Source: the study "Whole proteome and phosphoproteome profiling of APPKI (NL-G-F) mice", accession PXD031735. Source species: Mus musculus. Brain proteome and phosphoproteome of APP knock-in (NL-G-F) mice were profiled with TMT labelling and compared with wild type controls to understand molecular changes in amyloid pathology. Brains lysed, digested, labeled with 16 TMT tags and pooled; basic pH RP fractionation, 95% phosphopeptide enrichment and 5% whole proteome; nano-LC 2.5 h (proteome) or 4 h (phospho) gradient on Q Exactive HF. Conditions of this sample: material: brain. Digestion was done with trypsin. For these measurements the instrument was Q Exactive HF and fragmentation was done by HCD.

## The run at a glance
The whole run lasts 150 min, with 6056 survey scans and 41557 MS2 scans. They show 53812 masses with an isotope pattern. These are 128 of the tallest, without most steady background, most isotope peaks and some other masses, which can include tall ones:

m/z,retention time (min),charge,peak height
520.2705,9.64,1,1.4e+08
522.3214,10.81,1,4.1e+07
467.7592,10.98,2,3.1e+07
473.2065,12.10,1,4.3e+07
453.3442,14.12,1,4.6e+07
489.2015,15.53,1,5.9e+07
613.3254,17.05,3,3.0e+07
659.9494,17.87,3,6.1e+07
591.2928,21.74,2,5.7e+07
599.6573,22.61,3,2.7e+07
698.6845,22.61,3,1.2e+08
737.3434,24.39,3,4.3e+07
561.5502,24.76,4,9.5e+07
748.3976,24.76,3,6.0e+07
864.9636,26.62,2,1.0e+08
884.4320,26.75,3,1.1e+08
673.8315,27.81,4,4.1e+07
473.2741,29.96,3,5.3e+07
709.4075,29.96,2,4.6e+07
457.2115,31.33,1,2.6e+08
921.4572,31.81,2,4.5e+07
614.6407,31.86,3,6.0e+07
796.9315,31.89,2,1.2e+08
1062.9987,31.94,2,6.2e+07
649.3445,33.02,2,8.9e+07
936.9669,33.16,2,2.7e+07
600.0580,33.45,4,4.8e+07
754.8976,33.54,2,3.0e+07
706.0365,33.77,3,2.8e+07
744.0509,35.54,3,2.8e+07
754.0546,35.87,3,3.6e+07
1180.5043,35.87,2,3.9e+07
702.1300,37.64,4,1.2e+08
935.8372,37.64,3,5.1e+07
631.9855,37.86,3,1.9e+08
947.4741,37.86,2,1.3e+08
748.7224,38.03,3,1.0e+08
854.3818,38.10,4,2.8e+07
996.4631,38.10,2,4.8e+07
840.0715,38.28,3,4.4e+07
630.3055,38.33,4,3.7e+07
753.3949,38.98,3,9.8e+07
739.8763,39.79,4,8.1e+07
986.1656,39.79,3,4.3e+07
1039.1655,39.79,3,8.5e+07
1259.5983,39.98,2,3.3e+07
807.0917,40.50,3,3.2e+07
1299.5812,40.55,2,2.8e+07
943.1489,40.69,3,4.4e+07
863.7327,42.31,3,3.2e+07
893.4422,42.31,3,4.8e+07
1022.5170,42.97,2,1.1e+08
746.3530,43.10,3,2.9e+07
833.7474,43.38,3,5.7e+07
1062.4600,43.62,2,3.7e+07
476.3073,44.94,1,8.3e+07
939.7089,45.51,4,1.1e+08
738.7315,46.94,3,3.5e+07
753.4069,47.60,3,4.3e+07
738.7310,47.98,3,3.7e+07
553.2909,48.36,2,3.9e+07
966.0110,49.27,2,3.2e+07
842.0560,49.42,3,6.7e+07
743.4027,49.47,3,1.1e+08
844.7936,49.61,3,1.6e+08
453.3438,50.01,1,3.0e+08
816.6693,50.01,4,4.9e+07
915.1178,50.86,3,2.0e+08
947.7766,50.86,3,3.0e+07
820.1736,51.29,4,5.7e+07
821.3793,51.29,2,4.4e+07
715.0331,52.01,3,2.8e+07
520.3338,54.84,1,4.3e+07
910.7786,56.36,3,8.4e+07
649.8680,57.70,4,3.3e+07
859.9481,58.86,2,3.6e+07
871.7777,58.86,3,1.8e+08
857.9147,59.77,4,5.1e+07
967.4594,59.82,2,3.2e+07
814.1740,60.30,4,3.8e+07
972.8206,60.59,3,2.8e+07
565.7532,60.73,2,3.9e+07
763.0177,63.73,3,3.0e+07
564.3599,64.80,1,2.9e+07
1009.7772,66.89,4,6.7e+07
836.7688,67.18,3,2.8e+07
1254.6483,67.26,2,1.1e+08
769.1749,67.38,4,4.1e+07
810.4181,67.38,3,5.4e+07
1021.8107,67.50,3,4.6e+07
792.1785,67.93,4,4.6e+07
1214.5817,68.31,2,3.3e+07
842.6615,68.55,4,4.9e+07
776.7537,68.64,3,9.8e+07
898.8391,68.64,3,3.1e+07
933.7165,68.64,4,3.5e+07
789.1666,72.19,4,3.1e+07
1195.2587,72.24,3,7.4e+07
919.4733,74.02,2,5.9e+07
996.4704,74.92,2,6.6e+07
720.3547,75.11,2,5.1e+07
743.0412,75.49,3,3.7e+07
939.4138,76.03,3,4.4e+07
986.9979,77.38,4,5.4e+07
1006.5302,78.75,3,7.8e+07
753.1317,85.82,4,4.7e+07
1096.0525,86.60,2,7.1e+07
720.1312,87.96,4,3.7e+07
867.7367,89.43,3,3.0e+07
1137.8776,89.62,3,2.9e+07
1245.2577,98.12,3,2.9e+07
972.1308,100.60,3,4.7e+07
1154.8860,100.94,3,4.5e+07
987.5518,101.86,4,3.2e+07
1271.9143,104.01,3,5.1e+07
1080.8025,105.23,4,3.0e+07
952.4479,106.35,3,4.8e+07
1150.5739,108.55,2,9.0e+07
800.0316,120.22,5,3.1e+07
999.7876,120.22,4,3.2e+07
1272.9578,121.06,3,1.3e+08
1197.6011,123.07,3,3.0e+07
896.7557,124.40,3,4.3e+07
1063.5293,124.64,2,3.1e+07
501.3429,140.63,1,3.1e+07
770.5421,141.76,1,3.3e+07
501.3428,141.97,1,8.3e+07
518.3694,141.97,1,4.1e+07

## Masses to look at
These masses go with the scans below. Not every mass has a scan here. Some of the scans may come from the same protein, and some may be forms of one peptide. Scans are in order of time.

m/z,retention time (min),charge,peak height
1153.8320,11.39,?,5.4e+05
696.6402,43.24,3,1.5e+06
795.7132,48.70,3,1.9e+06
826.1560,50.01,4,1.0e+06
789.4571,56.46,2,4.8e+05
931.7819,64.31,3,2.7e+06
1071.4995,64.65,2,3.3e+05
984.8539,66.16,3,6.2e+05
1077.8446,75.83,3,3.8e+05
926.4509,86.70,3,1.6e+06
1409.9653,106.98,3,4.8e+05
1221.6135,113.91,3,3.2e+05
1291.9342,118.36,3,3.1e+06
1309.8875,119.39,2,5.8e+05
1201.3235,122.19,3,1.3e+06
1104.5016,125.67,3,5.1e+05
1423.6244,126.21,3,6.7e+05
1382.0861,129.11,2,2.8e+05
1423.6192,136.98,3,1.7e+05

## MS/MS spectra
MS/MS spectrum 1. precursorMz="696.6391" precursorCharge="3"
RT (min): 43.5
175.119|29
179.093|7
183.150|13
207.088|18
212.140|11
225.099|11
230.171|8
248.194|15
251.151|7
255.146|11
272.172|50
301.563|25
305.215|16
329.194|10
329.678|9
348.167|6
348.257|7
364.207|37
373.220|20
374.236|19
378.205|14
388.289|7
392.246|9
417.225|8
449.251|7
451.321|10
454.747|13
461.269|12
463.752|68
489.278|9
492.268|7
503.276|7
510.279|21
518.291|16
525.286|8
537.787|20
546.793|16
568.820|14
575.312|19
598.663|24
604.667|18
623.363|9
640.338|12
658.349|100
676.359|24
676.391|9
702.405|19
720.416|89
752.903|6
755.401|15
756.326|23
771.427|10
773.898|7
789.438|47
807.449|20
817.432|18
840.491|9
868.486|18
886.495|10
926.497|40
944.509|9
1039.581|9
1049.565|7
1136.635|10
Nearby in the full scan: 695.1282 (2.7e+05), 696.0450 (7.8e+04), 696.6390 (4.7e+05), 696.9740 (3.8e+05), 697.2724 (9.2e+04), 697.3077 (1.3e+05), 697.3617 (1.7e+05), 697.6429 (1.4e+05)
Assignment: [TMTpro]-SS[Phospho]GGT[Phospho]PLHS[Phospho]PLHTPR
P(correct): 85%
Runners-up: [TMTpro]-S[Phospho]SGGT[Phospho]PLHS[Phospho]PLHTPR, probability 15%
These differ only in where the modification sits.
Peak labels under the best match: 175.119 is y1, 251.151 is internal-LH, 255.146 is y2-NH3, 272.172 is y2, 305.215 is cleaved tag, 373.220 is y3, 392.246 is b1, 449.251 is internal-PLHT, 461.269 is b2-H3PO4, 463.752 is y8-H3PO4^2+, 492.268 is y4-H2O, 510.279 is y4, 518.291 is b3-H3PO4, 568.820 is y10-H3PO4^2+, 575.312 is b4-H3PO4, 623.363 is y5, 702.405 is y6-H2O, 720.416 is y6, 756.326 is b5-H3PO4, 789.438 is y7-H3PO4, 926.497 is y8-H3PO4, 1039.581 is y9-H3PO4, 1136.635 is y10-H3PO4

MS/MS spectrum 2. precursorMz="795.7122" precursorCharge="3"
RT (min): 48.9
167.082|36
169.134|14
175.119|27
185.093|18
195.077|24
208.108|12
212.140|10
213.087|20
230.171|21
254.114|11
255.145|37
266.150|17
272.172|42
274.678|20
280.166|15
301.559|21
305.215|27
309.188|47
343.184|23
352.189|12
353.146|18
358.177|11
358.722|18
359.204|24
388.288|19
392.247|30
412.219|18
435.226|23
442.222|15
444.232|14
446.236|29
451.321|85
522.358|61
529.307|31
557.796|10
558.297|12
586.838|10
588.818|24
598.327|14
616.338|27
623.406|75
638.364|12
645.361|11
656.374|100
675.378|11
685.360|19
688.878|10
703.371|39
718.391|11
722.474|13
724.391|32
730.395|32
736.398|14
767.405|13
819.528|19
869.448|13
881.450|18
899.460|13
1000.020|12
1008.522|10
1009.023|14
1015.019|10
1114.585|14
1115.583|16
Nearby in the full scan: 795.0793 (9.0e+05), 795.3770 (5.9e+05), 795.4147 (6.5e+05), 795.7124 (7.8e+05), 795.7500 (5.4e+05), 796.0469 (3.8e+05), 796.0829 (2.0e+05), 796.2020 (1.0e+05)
Assignment: [TMTpro]-SRS[Phospho]VSGASTGLSSS[Phospho]PLSSPR at M+1
P(correct): 85%
Runners-up: [TMTpro]-SRS[Phospho]VSGASTGLSS[Phospho]SPLSSPR at M+1, probability 5%
These differ only in where the modification sits.
Peak labels under the best match: 175.119 is y1, 255.145 is y2-NH3, 272.172 is y2, 274.678 is b2^2+, 280.166 is y5^2+, 305.215 is cleaved tag, 309.188 is b3-H3PO4^2+, 358.177 is b3^2+, 358.722 is b4-H3PO4^2+, 359.204 is y3, 392.247 is b1, 442.222 is b5-H2O^2+, 446.236 is y4, 588.818 is b10-H3PO4^2+, 638.364 is y6-H2O, 645.361 is b11-H3PO4^2+, 656.374 is y6, 688.878 is b12-H3PO4^2+, 899.460 is y9-H3PO4

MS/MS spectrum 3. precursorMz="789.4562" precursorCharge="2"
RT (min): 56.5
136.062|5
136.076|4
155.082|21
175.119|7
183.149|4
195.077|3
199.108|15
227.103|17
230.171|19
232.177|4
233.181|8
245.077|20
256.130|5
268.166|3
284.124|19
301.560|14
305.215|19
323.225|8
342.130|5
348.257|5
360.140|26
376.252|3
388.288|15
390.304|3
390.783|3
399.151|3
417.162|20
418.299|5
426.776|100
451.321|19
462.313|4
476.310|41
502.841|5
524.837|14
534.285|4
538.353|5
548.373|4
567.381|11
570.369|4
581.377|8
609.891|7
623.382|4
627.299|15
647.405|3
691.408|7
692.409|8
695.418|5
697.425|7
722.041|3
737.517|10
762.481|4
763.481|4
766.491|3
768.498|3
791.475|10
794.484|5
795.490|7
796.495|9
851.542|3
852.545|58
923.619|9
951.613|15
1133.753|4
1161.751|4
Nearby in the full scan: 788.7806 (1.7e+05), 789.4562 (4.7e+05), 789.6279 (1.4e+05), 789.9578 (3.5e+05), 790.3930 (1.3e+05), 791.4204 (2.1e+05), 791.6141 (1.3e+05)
Assignment: [TMTpro]-K[TMTpro]DVPLGPED
P(correct): 99%
Peak labels: 245.077 is y2-H2O, 268.166 is internal-PLG, 284.124 is internal-GPE, 305.215 is cleaved tag, 342.130 is y3-H2O, 360.140 is y3, 399.151 is y4-H2O, 417.162 is y4, 524.837 is b4^2+, 581.377 is b5^2+, 609.891 is b6^2+, 627.299 is y6, 737.517 is b1, 852.545 is b2, 923.619 is a3, 951.613 is b3, 1133.753 is a5, 1161.751 is b5

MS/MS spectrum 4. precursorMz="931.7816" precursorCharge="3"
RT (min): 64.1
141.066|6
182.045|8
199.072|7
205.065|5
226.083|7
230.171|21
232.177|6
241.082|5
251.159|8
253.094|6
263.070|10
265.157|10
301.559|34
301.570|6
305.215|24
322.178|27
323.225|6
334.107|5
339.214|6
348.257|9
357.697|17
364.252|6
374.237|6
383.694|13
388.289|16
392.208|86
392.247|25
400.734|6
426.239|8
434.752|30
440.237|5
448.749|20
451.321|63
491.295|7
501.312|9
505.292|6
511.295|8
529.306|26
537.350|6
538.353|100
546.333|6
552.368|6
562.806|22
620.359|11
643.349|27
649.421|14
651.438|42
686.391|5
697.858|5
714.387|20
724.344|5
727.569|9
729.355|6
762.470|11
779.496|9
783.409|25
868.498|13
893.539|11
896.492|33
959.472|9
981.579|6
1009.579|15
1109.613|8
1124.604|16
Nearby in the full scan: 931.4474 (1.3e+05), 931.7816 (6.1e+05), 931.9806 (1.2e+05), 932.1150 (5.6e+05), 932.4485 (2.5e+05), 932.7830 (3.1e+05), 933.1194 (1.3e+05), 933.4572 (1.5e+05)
Assignment: [TMTpro]-SHNAS[Phospho]IIDM[Oxidation]GEESENQLSK[TMTpro]
P(correct): 99%
Peak labels: 205.065 is internal-M[Oxidation]G, 263.070 is internal-DM[Oxidation], 265.157 is b2^2+, 305.215 is cleaved tag, 322.178 is b3^2+, 334.107 is internal-M[Oxidation]GE, 357.697 is b4^2+, 364.252 is a1, 392.208 is b5-H3PO4^2+, 392.247 is b1, 448.749 is b6-H3PO4^2+, 451.321 is y1, 501.312 is a2, 505.292 is b7-H3PO4^2+, 511.295 is b2-H2O, 529.306 is b2, 538.353 is y2, 562.806 is b8-H3PO4^2+, 643.349 is b3, 651.438 is y3, 686.391 is a4, 714.387 is b4, 729.355 is b11-H3PO4^2+, 762.470 is y4-NH3, 779.496 is y4, 783.409 is b5-H3PO4, 893.539 is y5, 896.492 is b6-H3PO4, 1009.579 is b7-H3PO4, 1109.613 is y7, 1124.604 is b8-H3PO4

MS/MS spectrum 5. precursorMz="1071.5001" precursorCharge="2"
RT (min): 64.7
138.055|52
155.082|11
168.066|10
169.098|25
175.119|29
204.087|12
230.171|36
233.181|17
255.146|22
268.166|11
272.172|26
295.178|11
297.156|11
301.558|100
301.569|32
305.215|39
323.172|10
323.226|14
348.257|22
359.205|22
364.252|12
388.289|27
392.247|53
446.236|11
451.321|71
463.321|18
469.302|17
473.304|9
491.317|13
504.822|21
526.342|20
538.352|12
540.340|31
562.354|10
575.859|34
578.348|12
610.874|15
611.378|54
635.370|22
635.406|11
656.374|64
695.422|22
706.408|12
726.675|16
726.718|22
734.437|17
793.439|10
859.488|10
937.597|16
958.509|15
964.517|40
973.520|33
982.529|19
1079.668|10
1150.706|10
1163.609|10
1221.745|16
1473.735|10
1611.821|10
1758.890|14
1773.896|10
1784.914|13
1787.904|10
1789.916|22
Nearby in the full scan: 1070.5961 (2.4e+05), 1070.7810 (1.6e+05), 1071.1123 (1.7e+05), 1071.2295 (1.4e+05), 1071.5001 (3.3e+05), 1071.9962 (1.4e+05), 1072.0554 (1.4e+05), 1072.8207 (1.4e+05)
Assignment: [TMTpro]-SVSGAST[Phospho]GLSSS[Phospho]PLSSPR at M+1
P(correct): 45%
Runners-up: [TMTpro]-SVSGASTGLS[Phospho]SS[Phospho]PLSSPR at M+1, probability 15%; [TMTpro]-SVSGAST[Phospho]GLS[Phospho]SSPLSSPR at M+1, probability 10%; [TMTpro]-SVSGASTGLSS[Phospho]S[Phospho]PLSSPR at M+1, probability 10%
These differ only in where the modification sits.
Peak labels under the best match: 175.119 is y1, 255.146 is y2-NH3, 272.172 is y2, 305.215 is cleaved tag, 359.205 is y3, 364.252 is a1, 392.247 is b1, 446.236 is y4, 463.321 is a2, 473.304 is b2-H2O, 491.317 is b2, 578.348 is b3, 635.370 is b4, 656.374 is y6, 706.408 is b5, 793.439 is b6

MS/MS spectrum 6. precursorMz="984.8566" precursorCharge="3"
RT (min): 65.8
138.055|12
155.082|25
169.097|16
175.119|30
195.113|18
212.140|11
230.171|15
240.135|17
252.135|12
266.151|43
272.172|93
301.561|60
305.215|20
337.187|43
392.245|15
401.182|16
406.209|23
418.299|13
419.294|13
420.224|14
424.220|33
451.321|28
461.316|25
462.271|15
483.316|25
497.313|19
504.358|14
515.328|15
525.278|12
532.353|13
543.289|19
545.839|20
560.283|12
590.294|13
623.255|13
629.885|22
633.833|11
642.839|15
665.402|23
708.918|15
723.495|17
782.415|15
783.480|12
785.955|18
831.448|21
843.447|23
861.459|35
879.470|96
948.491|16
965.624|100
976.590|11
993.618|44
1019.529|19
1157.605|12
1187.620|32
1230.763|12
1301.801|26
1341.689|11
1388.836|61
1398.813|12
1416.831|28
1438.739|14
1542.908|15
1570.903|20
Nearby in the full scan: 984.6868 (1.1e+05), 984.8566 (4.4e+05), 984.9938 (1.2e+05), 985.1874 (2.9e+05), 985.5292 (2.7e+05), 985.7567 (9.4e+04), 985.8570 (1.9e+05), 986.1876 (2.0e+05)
Assignment: [TMTpro]-RAPPGPLPPAASPGPPAAS[Phospho]PPAAPSSPR
P(correct): 95%
Peak labels: 155.082 is internal-PG, 169.097 is internal-AP, 175.119 is y1, 195.113 is internal-PP, 240.135 is internal-PAA, 252.135 is internal-PPG, 266.151 is internal-APP, 272.172 is y2, 305.215 is cleaved tag, 337.187 is internal-PPAA, 392.245 is b5^2+, 420.224 is internal-PGPPA, 424.220 is internal-PPAAS, 461.316 is b1, 462.271 is internal-PPGPL, 497.313 is b7^2+, 504.358 is a2, 515.328 is b2-NH3, 525.278 is y5-H2O, 532.353 is b2, 543.289 is y5, 545.839 is b8^2+, 629.885 is b10^2+, 642.839 is y14-H3PO4^2+, 665.402 is b11^2+, 708.918 is b12^2+, 782.415 is y8, 783.480 is b5, 785.955 is b14^2+, 861.459 is y9-H2O, 879.470 is y9, 948.491 is y10-H3PO4, 965.624 is a7, 976.590 is b7-NH3, 993.618 is b7, 1019.529 is y11-H3PO4, 1187.620 is y13-H3PO4, 1341.689 is y15-H3PO4, 1388.836 is a12, 1398.813 is b12-H2O, 1416.831 is b12, 1438.739 is y16-H3PO4, 1542.908 is a14, 1570.903 is b14

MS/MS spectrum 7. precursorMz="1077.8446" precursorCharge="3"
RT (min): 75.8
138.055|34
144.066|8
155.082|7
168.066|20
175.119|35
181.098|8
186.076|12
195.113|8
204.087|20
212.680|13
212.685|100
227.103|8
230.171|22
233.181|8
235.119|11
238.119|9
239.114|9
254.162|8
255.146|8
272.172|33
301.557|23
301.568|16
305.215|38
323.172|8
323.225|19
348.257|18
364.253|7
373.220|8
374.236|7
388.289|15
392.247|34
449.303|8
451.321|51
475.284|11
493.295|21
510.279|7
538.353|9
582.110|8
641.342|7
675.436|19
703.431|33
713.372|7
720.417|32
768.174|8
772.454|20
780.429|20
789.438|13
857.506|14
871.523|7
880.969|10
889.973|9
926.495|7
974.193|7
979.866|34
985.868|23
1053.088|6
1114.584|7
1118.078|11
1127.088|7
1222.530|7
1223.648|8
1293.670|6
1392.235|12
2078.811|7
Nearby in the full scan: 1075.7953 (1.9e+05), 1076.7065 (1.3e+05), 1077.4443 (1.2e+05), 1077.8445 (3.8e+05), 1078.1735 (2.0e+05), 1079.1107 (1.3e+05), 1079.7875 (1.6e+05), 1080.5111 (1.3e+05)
Assignment: [TMTpro]-STPLPGPPGS[Phospho]PRSSGGT[Phospho]PLHS[Phospho]PLHTPR
P(correct): 30%
Runners-up: [TMTpro]-STPLPGPPGS[Phospho]PRS[Phospho]SGGTPLHS[Phospho]PLHTPR, probability 25%; [TMTpro]-STPLPGPPGS[Phospho]PRSS[Phospho]GGTPLHS[Phospho]PLHTPR, probability 20%; [TMTpro]-STPLPGPPGSPRS[Phospho]SGGT[Phospho]PLHS[Phospho]PLHTPR, probability 5%
These differ only in where the modification sits.
Peak labels under the best match: 175.119 is y1, 254.162 is y2-H2O, 255.146 is y2-NH3, 272.172 is y2, 305.215 is cleaved tag, 364.253 is a1, 373.220 is y3, 392.247 is b1, 475.284 is b2-H2O, 493.295 is b2, 510.279 is y4, 675.436 is a4, 703.431 is b4, 720.417 is y6, 789.438 is y7-H3PO4, 857.506 is b6, 926.495 is y8-H3PO4

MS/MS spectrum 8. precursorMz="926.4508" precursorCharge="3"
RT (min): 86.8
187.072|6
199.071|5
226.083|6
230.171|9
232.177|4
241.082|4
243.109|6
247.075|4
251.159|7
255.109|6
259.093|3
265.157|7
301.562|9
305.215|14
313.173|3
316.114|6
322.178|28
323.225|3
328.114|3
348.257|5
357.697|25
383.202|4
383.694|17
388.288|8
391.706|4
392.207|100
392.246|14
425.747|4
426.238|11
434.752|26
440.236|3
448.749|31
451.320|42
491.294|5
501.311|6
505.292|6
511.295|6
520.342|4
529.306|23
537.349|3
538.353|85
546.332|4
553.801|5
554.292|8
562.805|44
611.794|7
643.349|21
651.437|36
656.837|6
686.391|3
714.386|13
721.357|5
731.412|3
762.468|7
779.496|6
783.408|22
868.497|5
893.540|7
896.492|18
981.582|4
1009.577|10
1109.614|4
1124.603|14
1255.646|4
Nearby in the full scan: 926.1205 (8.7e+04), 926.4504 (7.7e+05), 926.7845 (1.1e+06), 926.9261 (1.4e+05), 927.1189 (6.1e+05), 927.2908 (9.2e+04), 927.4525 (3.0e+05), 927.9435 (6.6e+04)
Against scan 4, this peptide measures about 15.99 Da lighter. The peaks in common include scan 4's b4, b4^2+, y1, y2, y3, y4, y5 and y7.
Assignment: [TMTpro]-SHNAS[Phospho]IIDMGEESENQLSK[TMTpro]
P(correct): 99%
Peak labels: 187.072 is internal-GE, 241.082 is internal-EE-H2O, 243.109 is internal-NQ, 247.075 is internal-DM, 259.093 is internal-EE, 265.157 is b2^2+, 305.215 is cleaved tag, 313.173 is b3-H2O^2+, 316.114 is internal-GEE, 322.178 is b3^2+, 357.697 is b4^2+, 392.207 is b5-H3PO4^2+, 392.246 is b1, 448.749 is b6-H3PO4^2+, 451.320 is y1, 501.311 is a2, 505.292 is b7-H3PO4^2+, 511.295 is b2-H2O, 520.342 is y2-H2O, 529.306 is b2, 538.353 is y2, 562.805 is b8-H3PO4^2+, 611.794 is b8^2+, 643.349 is b3, 651.437 is y3, 656.837 is b10-H3PO4^2+, 686.391 is a4, 714.386 is b4, 721.357 is b11-H3PO4^2+, 762.468 is y4-NH3, 779.496 is y4, 783.408 is b5-H3PO4, 893.540 is y5, 896.492 is b6-H3PO4, 1009.577 is b7-H3PO4, 1109.614 is y7, 1124.603 is b8-H3PO4, 1255.646 is b9-H3PO4

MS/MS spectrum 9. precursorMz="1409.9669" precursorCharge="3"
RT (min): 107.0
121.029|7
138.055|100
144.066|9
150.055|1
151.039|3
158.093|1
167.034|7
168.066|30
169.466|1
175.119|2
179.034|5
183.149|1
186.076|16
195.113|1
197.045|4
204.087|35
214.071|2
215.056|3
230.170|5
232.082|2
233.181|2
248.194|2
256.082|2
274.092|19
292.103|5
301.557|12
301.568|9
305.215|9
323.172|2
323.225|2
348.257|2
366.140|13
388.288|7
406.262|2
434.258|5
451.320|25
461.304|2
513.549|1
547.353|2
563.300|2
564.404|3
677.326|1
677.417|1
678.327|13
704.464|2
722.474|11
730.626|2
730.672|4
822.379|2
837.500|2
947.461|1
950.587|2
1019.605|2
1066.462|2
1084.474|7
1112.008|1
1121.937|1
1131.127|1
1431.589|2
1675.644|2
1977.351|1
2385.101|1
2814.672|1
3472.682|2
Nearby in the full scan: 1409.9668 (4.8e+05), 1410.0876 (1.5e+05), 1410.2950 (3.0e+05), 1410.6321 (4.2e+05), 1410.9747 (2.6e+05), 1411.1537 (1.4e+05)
Assignment: [TMTpro]-EEDGSFDYS[Phospho]DEDNK[TMTpro]PLQGS[Phospho]QTS[Phospho]LDGTIK[TMTpro]
P(correct): 40%
Runners-up: [TMTpro]-EEDGSFDYS[Phospho]DEDNK[TMTpro]PLQGSQT[Phospho]S[Phospho]LDGTIK[TMTpro], probability 25%; [TMTpro]-EEDGSFDYS[Phospho]DEDNK[TMTpro]PLQGS[Phospho]QT[Phospho]SLDGTIK[TMTpro], probability 10%; [TMTpro]-EEDGSFDYSDEDNK[TMTpro]PLQGS[Phospho]QT[Phospho]S[Phospho]LDGTIK[TMTpro], probability 5%
These differ only in where the modification sits.
Peak labels under the best match: 305.215 is cleaved tag, 406.262 is a1, 434.258 is b1, 451.320 is y1, 563.300 is b2, 564.404 is y2, 678.327 is b3, 704.464 is y4-H2O, 722.474 is y4, 822.379 is b5, 837.500 is y5, 950.587 is y6, 1019.605 is y7-H3PO4, 1066.462 is b7-H2O, 1084.474 is b7, 1431.589 is b10-H3PO4, 1675.644 is b12-H3PO4

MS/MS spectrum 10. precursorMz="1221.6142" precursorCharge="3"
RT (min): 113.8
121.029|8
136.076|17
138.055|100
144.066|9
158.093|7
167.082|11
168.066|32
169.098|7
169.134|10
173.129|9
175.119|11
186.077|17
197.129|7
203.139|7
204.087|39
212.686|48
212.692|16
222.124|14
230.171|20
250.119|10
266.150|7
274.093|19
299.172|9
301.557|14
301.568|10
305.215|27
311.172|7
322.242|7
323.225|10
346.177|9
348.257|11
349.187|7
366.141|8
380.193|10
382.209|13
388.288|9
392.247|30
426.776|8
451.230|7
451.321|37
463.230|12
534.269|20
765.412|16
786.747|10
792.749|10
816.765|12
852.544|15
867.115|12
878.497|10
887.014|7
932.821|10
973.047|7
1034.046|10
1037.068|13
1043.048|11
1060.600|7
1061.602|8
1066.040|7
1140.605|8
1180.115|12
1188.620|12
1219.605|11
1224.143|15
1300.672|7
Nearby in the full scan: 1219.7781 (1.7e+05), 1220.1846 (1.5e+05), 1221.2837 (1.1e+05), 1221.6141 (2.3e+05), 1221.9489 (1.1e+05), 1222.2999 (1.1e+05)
Assignment: [TMTpro]-K[TMTpro]DK[TMTpro]EETEGNESSEATS[Phospho]PVNAIYSLA at M+1
P(correct): 50%
Runners-up: [TMTpro]-K[TMTpro]DK[TMTpro]EETEGNESSEAT[Phospho]SPVNAIYSLA at M+1, probability 5%; [TMTpro]-K[TMTpro]DK[TMTpro]EETEGNESSEAT[Phospho]SPVN[Deamidated]AIYSLA, probability 5%; [TMTpro]-K[TMTpro]DK[TMTpro]EETEGNESSEATSPVNAIYS[Phospho]LA at M+1, probability 5%
Peak labels under the best match: 136.076 is Y immonium, 203.139 is y2, 305.215 is cleaved tag, 426.776 is b2^2+, 852.544 is b2, 878.497 is b7-NH3^2+, 887.014 is b7^2+, 1037.068 is b10^2+, 1180.115 is b13-NH3^2+, 1188.620 is b13^2+, 1224.143 is b14^2+

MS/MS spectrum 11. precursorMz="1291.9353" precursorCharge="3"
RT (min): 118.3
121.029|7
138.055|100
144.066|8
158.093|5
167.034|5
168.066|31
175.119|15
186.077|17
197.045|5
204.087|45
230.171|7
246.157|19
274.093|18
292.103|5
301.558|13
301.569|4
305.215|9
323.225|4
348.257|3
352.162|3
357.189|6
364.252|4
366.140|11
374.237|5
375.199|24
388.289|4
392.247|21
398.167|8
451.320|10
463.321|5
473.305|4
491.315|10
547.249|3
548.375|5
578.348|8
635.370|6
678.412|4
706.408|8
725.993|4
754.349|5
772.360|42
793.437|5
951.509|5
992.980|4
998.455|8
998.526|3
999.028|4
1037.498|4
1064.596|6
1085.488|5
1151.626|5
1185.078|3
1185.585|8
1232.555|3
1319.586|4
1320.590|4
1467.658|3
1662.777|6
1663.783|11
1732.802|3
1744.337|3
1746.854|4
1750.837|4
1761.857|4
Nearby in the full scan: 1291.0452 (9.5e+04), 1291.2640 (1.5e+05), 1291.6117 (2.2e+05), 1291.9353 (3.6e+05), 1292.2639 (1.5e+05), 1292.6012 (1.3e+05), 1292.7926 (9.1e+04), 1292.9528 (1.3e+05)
Assignment: [TMTpro]-SVSGASTGLSSS[Phospho]PLSSPRS[Phospho]PVFSFSPEPGAGDEAR at M+2
P(correct): 55%
Runners-up: [TMTpro]-SVSGASTGLSSSPLSS[Phospho]PRS[Phospho]PVFSFSPEPGAGDEAR at M+2, probability 10%; [TMTpro]-SVSGASTGLSSS[Phospho]PLSS[Phospho]PRSPVFSFSPEPGAGDEAR at M+2, probability 10%; [TMTpro]-SVSGASTGLSS[Phospho]SPLSSPRS[Phospho]PVFSFSPEPGAGDEAR at M+2, probability 10%
These differ only in where the modification sits.
Peak labels under the best match: 158.093 is y1-NH3, 175.119 is y1, 246.157 is y2, 305.215 is cleaved tag, 357.189 is y3-H2O, 364.252 is a1, 375.199 is y3, 392.247 is b1, 398.167 is internal-PGAGD, 463.321 is a2, 473.305 is b2-H2O, 491.315 is b2, 547.249 is y5, 578.348 is b3, 635.370 is b4, 678.412 is a5, 706.408 is b5, 754.349 is y8-H2O, 772.360 is y8, 793.437 is b6, 951.509 is b8, 992.980 is y19-H3PO4^2+, 998.455 is y10, 1064.596 is b9, 1085.488 is y11, 1151.626 is b10, 1185.078 is y23-H3PO4^2+, 1185.585 is y23-H3PO4^2+ isotope, 1232.555 is y12, 1319.586 is y13, 1320.590 is y13 isotope, 1662.777 is y16, 1663.783 is y16 isotope

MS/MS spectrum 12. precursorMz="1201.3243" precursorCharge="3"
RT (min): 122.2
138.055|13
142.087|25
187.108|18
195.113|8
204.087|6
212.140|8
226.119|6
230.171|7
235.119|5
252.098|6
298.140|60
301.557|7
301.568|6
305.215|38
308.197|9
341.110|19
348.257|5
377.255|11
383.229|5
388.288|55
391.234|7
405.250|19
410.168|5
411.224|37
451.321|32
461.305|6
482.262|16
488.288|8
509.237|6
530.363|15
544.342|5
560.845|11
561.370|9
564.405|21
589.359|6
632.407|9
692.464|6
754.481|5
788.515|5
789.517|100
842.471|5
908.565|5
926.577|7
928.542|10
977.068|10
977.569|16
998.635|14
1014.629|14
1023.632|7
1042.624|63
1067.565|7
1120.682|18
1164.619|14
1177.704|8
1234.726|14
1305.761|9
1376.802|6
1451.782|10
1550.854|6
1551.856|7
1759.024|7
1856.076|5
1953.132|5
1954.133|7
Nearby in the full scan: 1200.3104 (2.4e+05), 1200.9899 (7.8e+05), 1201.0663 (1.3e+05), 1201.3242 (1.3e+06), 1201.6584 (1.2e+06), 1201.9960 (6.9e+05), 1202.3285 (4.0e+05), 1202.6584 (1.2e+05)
Assignment: none found

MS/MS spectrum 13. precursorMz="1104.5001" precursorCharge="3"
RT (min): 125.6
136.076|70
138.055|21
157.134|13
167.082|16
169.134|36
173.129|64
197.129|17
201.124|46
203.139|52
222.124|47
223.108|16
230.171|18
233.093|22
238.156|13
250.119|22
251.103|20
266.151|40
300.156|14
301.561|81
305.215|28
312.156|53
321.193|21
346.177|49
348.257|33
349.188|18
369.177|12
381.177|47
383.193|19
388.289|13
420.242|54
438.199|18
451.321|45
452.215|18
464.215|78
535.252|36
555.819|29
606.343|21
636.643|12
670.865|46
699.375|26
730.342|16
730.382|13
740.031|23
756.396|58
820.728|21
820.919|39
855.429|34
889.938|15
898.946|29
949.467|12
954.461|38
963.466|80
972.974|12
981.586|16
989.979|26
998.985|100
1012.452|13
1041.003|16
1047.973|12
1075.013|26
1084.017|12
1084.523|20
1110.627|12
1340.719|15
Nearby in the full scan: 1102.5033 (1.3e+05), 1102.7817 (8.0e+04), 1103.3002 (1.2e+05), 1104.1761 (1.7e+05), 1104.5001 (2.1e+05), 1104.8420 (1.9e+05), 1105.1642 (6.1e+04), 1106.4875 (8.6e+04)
Assignment: [TMTpro]-DK[TMTpro]EETEGNES[Phospho]SEATS[Phospho]PVNAIYSLA at M+2
P(correct): 50%
Runners-up: [TMTpro]-DK[TMTpro]EETEGNESS[Phospho]EAT[Phospho]SPVN[Deamidated]AIYSLA at M+1, probability 10%; [TMTpro]-DK[TMTpro]EETEGNES[Phospho]SEAT[Phospho]SPVNAIYSLA at M+2, probability 5%; [TMTpro]-DK[TMTpro]EETEGNESS[Phospho]EATS[Phospho]PVNAIYSLA at M+2, probability 5%
Peak labels under the best match: 136.076 is Y immonium, 203.139 is y2, 305.215 is cleaved tag, 420.242 is b1, 555.819 is b4^2+, 606.343 is b5^2+, 670.865 is b6^2+, 699.375 is b7^2+, 756.396 is b8^2+, 820.919 is b9^2+, 855.429 is b10-H3PO4^2+, 898.946 is b11-H3PO4^2+, 963.466 is b12-H3PO4^2+, 981.586 is b3, 998.985 is b13-H3PO4^2+, 1012.452 is b12^2+, 1047.973 is b13^2+, 1110.627 is b4, 1340.719 is b6

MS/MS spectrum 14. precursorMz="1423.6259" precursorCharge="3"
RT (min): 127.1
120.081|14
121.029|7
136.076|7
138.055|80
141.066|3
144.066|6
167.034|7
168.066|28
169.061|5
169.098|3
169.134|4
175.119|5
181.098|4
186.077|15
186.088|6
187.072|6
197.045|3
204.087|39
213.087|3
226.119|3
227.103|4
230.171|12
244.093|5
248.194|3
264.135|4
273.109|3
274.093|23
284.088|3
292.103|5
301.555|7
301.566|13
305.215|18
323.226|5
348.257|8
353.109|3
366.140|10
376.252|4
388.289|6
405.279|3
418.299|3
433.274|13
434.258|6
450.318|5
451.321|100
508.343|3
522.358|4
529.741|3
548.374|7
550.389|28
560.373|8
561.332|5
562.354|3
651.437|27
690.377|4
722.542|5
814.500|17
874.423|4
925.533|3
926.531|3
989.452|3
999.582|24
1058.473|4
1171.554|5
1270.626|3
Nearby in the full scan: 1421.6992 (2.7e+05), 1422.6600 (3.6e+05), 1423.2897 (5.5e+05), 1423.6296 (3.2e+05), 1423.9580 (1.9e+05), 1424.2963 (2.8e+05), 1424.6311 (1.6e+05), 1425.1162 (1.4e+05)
Assignment: [TMTpro]-QQES[Phospho]DDSLVDYGEGGEGQFNEDGS[Phospho]FIGQYTVK[TMTpro] at M+2
P(correct): 30%
Runners-up: [TMTpro]-QQES[Phospho]DDS[Phospho]LVDYGEGGEGQFNEDGSFIGQYTVK[TMTpro] at M+2, probability 20%; [TMTpro]-QQESDDS[Phospho]LVDYGEGGEGQFNEDGS[Phospho]FIGQYTVK[TMTpro] at M+2, probability 10%; [TMTpro]-QQES[Phospho]DDSLVDY[Phospho]GEGGEGQFNEDGSFIGQYTVK[TMTpro] at M+2, probability 10%
These differ only in where the modification sits.
Peak labels under the best match: 120.081 is F immonium, 136.076 is Y immonium, 244.093 is internal-GEG, 305.215 is cleaved tag, 405.279 is a1, 433.274 is b1, 451.321 is y1, 550.389 is y2, 561.332 is b2, 651.437 is y3, 690.377 is b3, 814.500 is y4, 874.423 is b5-H3PO4, 925.533 is y5-NH3, 926.531 is y5-NH3 isotope, 989.452 is b6-H3PO4, 999.582 is y6

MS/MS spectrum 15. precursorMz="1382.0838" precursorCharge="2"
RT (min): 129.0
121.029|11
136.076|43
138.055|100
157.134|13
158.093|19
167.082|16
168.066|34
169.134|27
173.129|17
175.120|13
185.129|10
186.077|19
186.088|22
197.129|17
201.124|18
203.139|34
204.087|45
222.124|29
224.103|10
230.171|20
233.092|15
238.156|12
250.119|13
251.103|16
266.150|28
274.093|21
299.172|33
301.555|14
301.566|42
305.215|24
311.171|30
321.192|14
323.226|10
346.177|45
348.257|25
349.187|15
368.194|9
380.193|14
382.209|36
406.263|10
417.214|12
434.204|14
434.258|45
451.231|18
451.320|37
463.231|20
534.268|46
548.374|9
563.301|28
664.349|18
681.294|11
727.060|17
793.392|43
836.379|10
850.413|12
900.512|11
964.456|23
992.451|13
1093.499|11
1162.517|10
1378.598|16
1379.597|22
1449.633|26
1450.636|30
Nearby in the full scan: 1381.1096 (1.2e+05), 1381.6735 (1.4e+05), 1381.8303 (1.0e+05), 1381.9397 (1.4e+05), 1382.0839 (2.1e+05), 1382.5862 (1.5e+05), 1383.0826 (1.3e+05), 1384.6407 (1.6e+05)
Assignment: [TMTpro]-EETEGNES[Phospho]SEATS[Phospho]PVNAIYSLA at M+1
P(correct): 35%
Runners-up: [TMTpro]-EETEGNESS[Phospho]EATS[Phospho]PVNAIYSLA at M+1, probability 25%; [TMTpro]-EETEGNES[Phospho]SEATSPVNAIYS[Phospho]LA at M+1, probability 10%; [TMTpro]-EETEGNESS[Phospho]EATSPVNAIYS[Phospho]LA at M+1, probability 5%
These differ only in where the modification sits.
Peak labels under the best match: 136.076 is Y immonium, 185.129 is y2-H2O, 203.139 is y2, 299.172 is internal-NAI, 305.215 is cleaved tag, 311.171 is internal-PVN, 382.209 is internal-PVNA, 406.263 is a1, 434.258 is b1, 563.301 is b2, 664.349 is b3, 793.392 is b4, 850.413 is b5, 964.456 is b6, 1093.499 is b7, 1162.517 is b8-H3PO4, 1378.598 is b10-H3PO4, 1379.597 is b10-H3PO4 isotope, 1449.633 is b11-H3PO4, 1450.636 is b11-H3PO4 isotope

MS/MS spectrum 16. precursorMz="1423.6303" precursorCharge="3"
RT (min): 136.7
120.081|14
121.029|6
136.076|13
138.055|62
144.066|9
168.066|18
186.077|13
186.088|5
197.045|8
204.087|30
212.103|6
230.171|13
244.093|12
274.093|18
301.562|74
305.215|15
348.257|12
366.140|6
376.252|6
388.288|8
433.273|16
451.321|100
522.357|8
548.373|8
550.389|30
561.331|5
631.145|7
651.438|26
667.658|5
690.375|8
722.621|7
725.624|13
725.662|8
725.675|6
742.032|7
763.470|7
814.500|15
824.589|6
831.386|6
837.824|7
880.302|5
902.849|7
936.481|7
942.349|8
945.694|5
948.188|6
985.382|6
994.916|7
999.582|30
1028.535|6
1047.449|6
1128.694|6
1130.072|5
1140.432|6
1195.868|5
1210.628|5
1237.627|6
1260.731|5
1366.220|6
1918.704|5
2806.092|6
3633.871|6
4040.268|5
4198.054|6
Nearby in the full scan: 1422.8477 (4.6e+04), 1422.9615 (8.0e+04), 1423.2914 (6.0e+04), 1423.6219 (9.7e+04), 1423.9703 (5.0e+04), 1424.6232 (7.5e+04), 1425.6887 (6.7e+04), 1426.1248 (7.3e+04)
Assignment: [TMTpro]-QQES[Phospho]DDS[Phospho]LVDYGEGGEGQFNEDGSFIGQYTVK[TMTpro] at M+2
P(correct): 35%
Runners-up: [TMTpro]-QQES[Phospho]DDSLVDY[Phospho]GEGGEGQFNEDGSFIGQYTVK[TMTpro] at M+2, probability 15%; [TMTpro]-QQESDDS[Phospho]LVDY[Phospho]GEGGEGQFNEDGSFIGQYTVK[TMTpro] at M+2, probability 15%; [TMTpro]-QQESDDS[Phospho]LVDYGEGGEGQFNEDGS[Phospho]FIGQYTVK[TMTpro] at M+2, probability 10%
These differ only in where the modification sits.
Peak labels under the best match: 120.081 is F immonium, 136.076 is Y immonium, 244.093 is internal-GEG, 305.215 is cleaved tag, 433.273 is b1, 451.321 is y1, 550.389 is y2, 561.331 is b2, 651.438 is y3, 690.375 is b3, 814.500 is y4, 999.582 is y6

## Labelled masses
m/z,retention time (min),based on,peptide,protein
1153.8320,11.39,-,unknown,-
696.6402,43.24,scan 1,[TMTpro]-SS[Phospho]GGT[Phospho]PLHS[Phospho]PLHTPR (site uncertain),Brsk1
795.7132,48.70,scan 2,[TMTpro]-SRS[Phospho]VSGASTGLSSS[Phospho]PLSSPR at M+1 (site uncertain),Brsk1
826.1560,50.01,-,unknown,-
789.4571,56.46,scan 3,[TMTpro]-K[TMTpro]DVPLGPED,Nfasc
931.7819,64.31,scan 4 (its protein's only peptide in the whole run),[TMTpro]-SHNAS[Phospho]IIDM[Oxidation]GEESENQLSK[TMTpro],Cadps (rests on one peptide)
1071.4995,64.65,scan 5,[TMTpro]-SVSGAST[Phospho]GLSSS[Phospho]PLSSPR at M+1 (site uncertain),Brsk1
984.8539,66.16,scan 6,[TMTpro]-RAPPGPLPPAASPGPPAAS[Phospho]PPAAPSSPR,Hcn2
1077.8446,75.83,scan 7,[TMTpro]-STPLPGPPGS[Phospho]PRSSGGT[Phospho]PLHS[Phospho]PLHTPR (only a guess),"Brsk1, if the peptide is right"
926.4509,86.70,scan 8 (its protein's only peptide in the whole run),[TMTpro]-SHNAS[Phospho]IIDMGEESENQLSK[TMTpro],Cadps (rests on one peptide)
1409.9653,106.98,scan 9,[TMTpro]-EEDGSFDYS[Phospho]DEDNK[TMTpro]PLQGS[Phospho]QTS[Phospho]LDGTIK[TMTpro] (site uncertain),Nfasc
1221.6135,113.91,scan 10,[TMTpro]-K[TMTpro]DK[TMTpro]EETEGNESSEATS[Phospho]PVNAIYSLA at M+1 (uncertain),"Nfasc, if the peptide is right"
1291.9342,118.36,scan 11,[TMTpro]-SVSGASTGLSSS[Phospho]PLSSPRS[Phospho]PVFSFSPEPGAGDEAR at M+2 (site uncertain),Brsk1
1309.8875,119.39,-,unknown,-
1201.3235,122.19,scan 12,unknown,-
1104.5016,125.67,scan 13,[TMTpro]-DK[TMTpro]EETEGNES[Phospho]SEATS[Phospho]PVNAIYSLA at M+2 (uncertain),"Nfasc, if the peptide is right"
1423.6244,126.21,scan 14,[TMTpro]-QQES[Phospho]DDSLVDYGEGGEGQFNEDGS[Phospho]FIGQYTVK[TMTpro] at M+2 (only a guess),"Nfasc, if the peptide is right"
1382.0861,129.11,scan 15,[TMTpro]-EETEGNES[Phospho]SEATS[Phospho]PVNAIYSLA at M+1 (only a guess),"Nfasc, if the peptide is right"
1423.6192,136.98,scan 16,[TMTpro]-QQES[Phospho]DDS[Phospho]LVDYGEGGEGQFNEDGSFIGQYTVK[TMTpro] at M+2 (only a guess),"Nfasc, if the peptide is right"

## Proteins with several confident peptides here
- Scans 1, 2, 5 and 11: 4 peptides of Serine/threonine-protein kinase BRSK1 (Brsk1, Q5RJI5). These scans cover residues 430-466 and 511-525 of its 778 residues. Scan 7 may belong here too.
- Scans 3 and 9: 2 peptides of Neurofascin (Nfasc, Q810U3). These scans cover residues 1145-1153 and 1156-1183 of its 1240 residues. Scans 10, 13, 14, 15 and 16 may belong here too.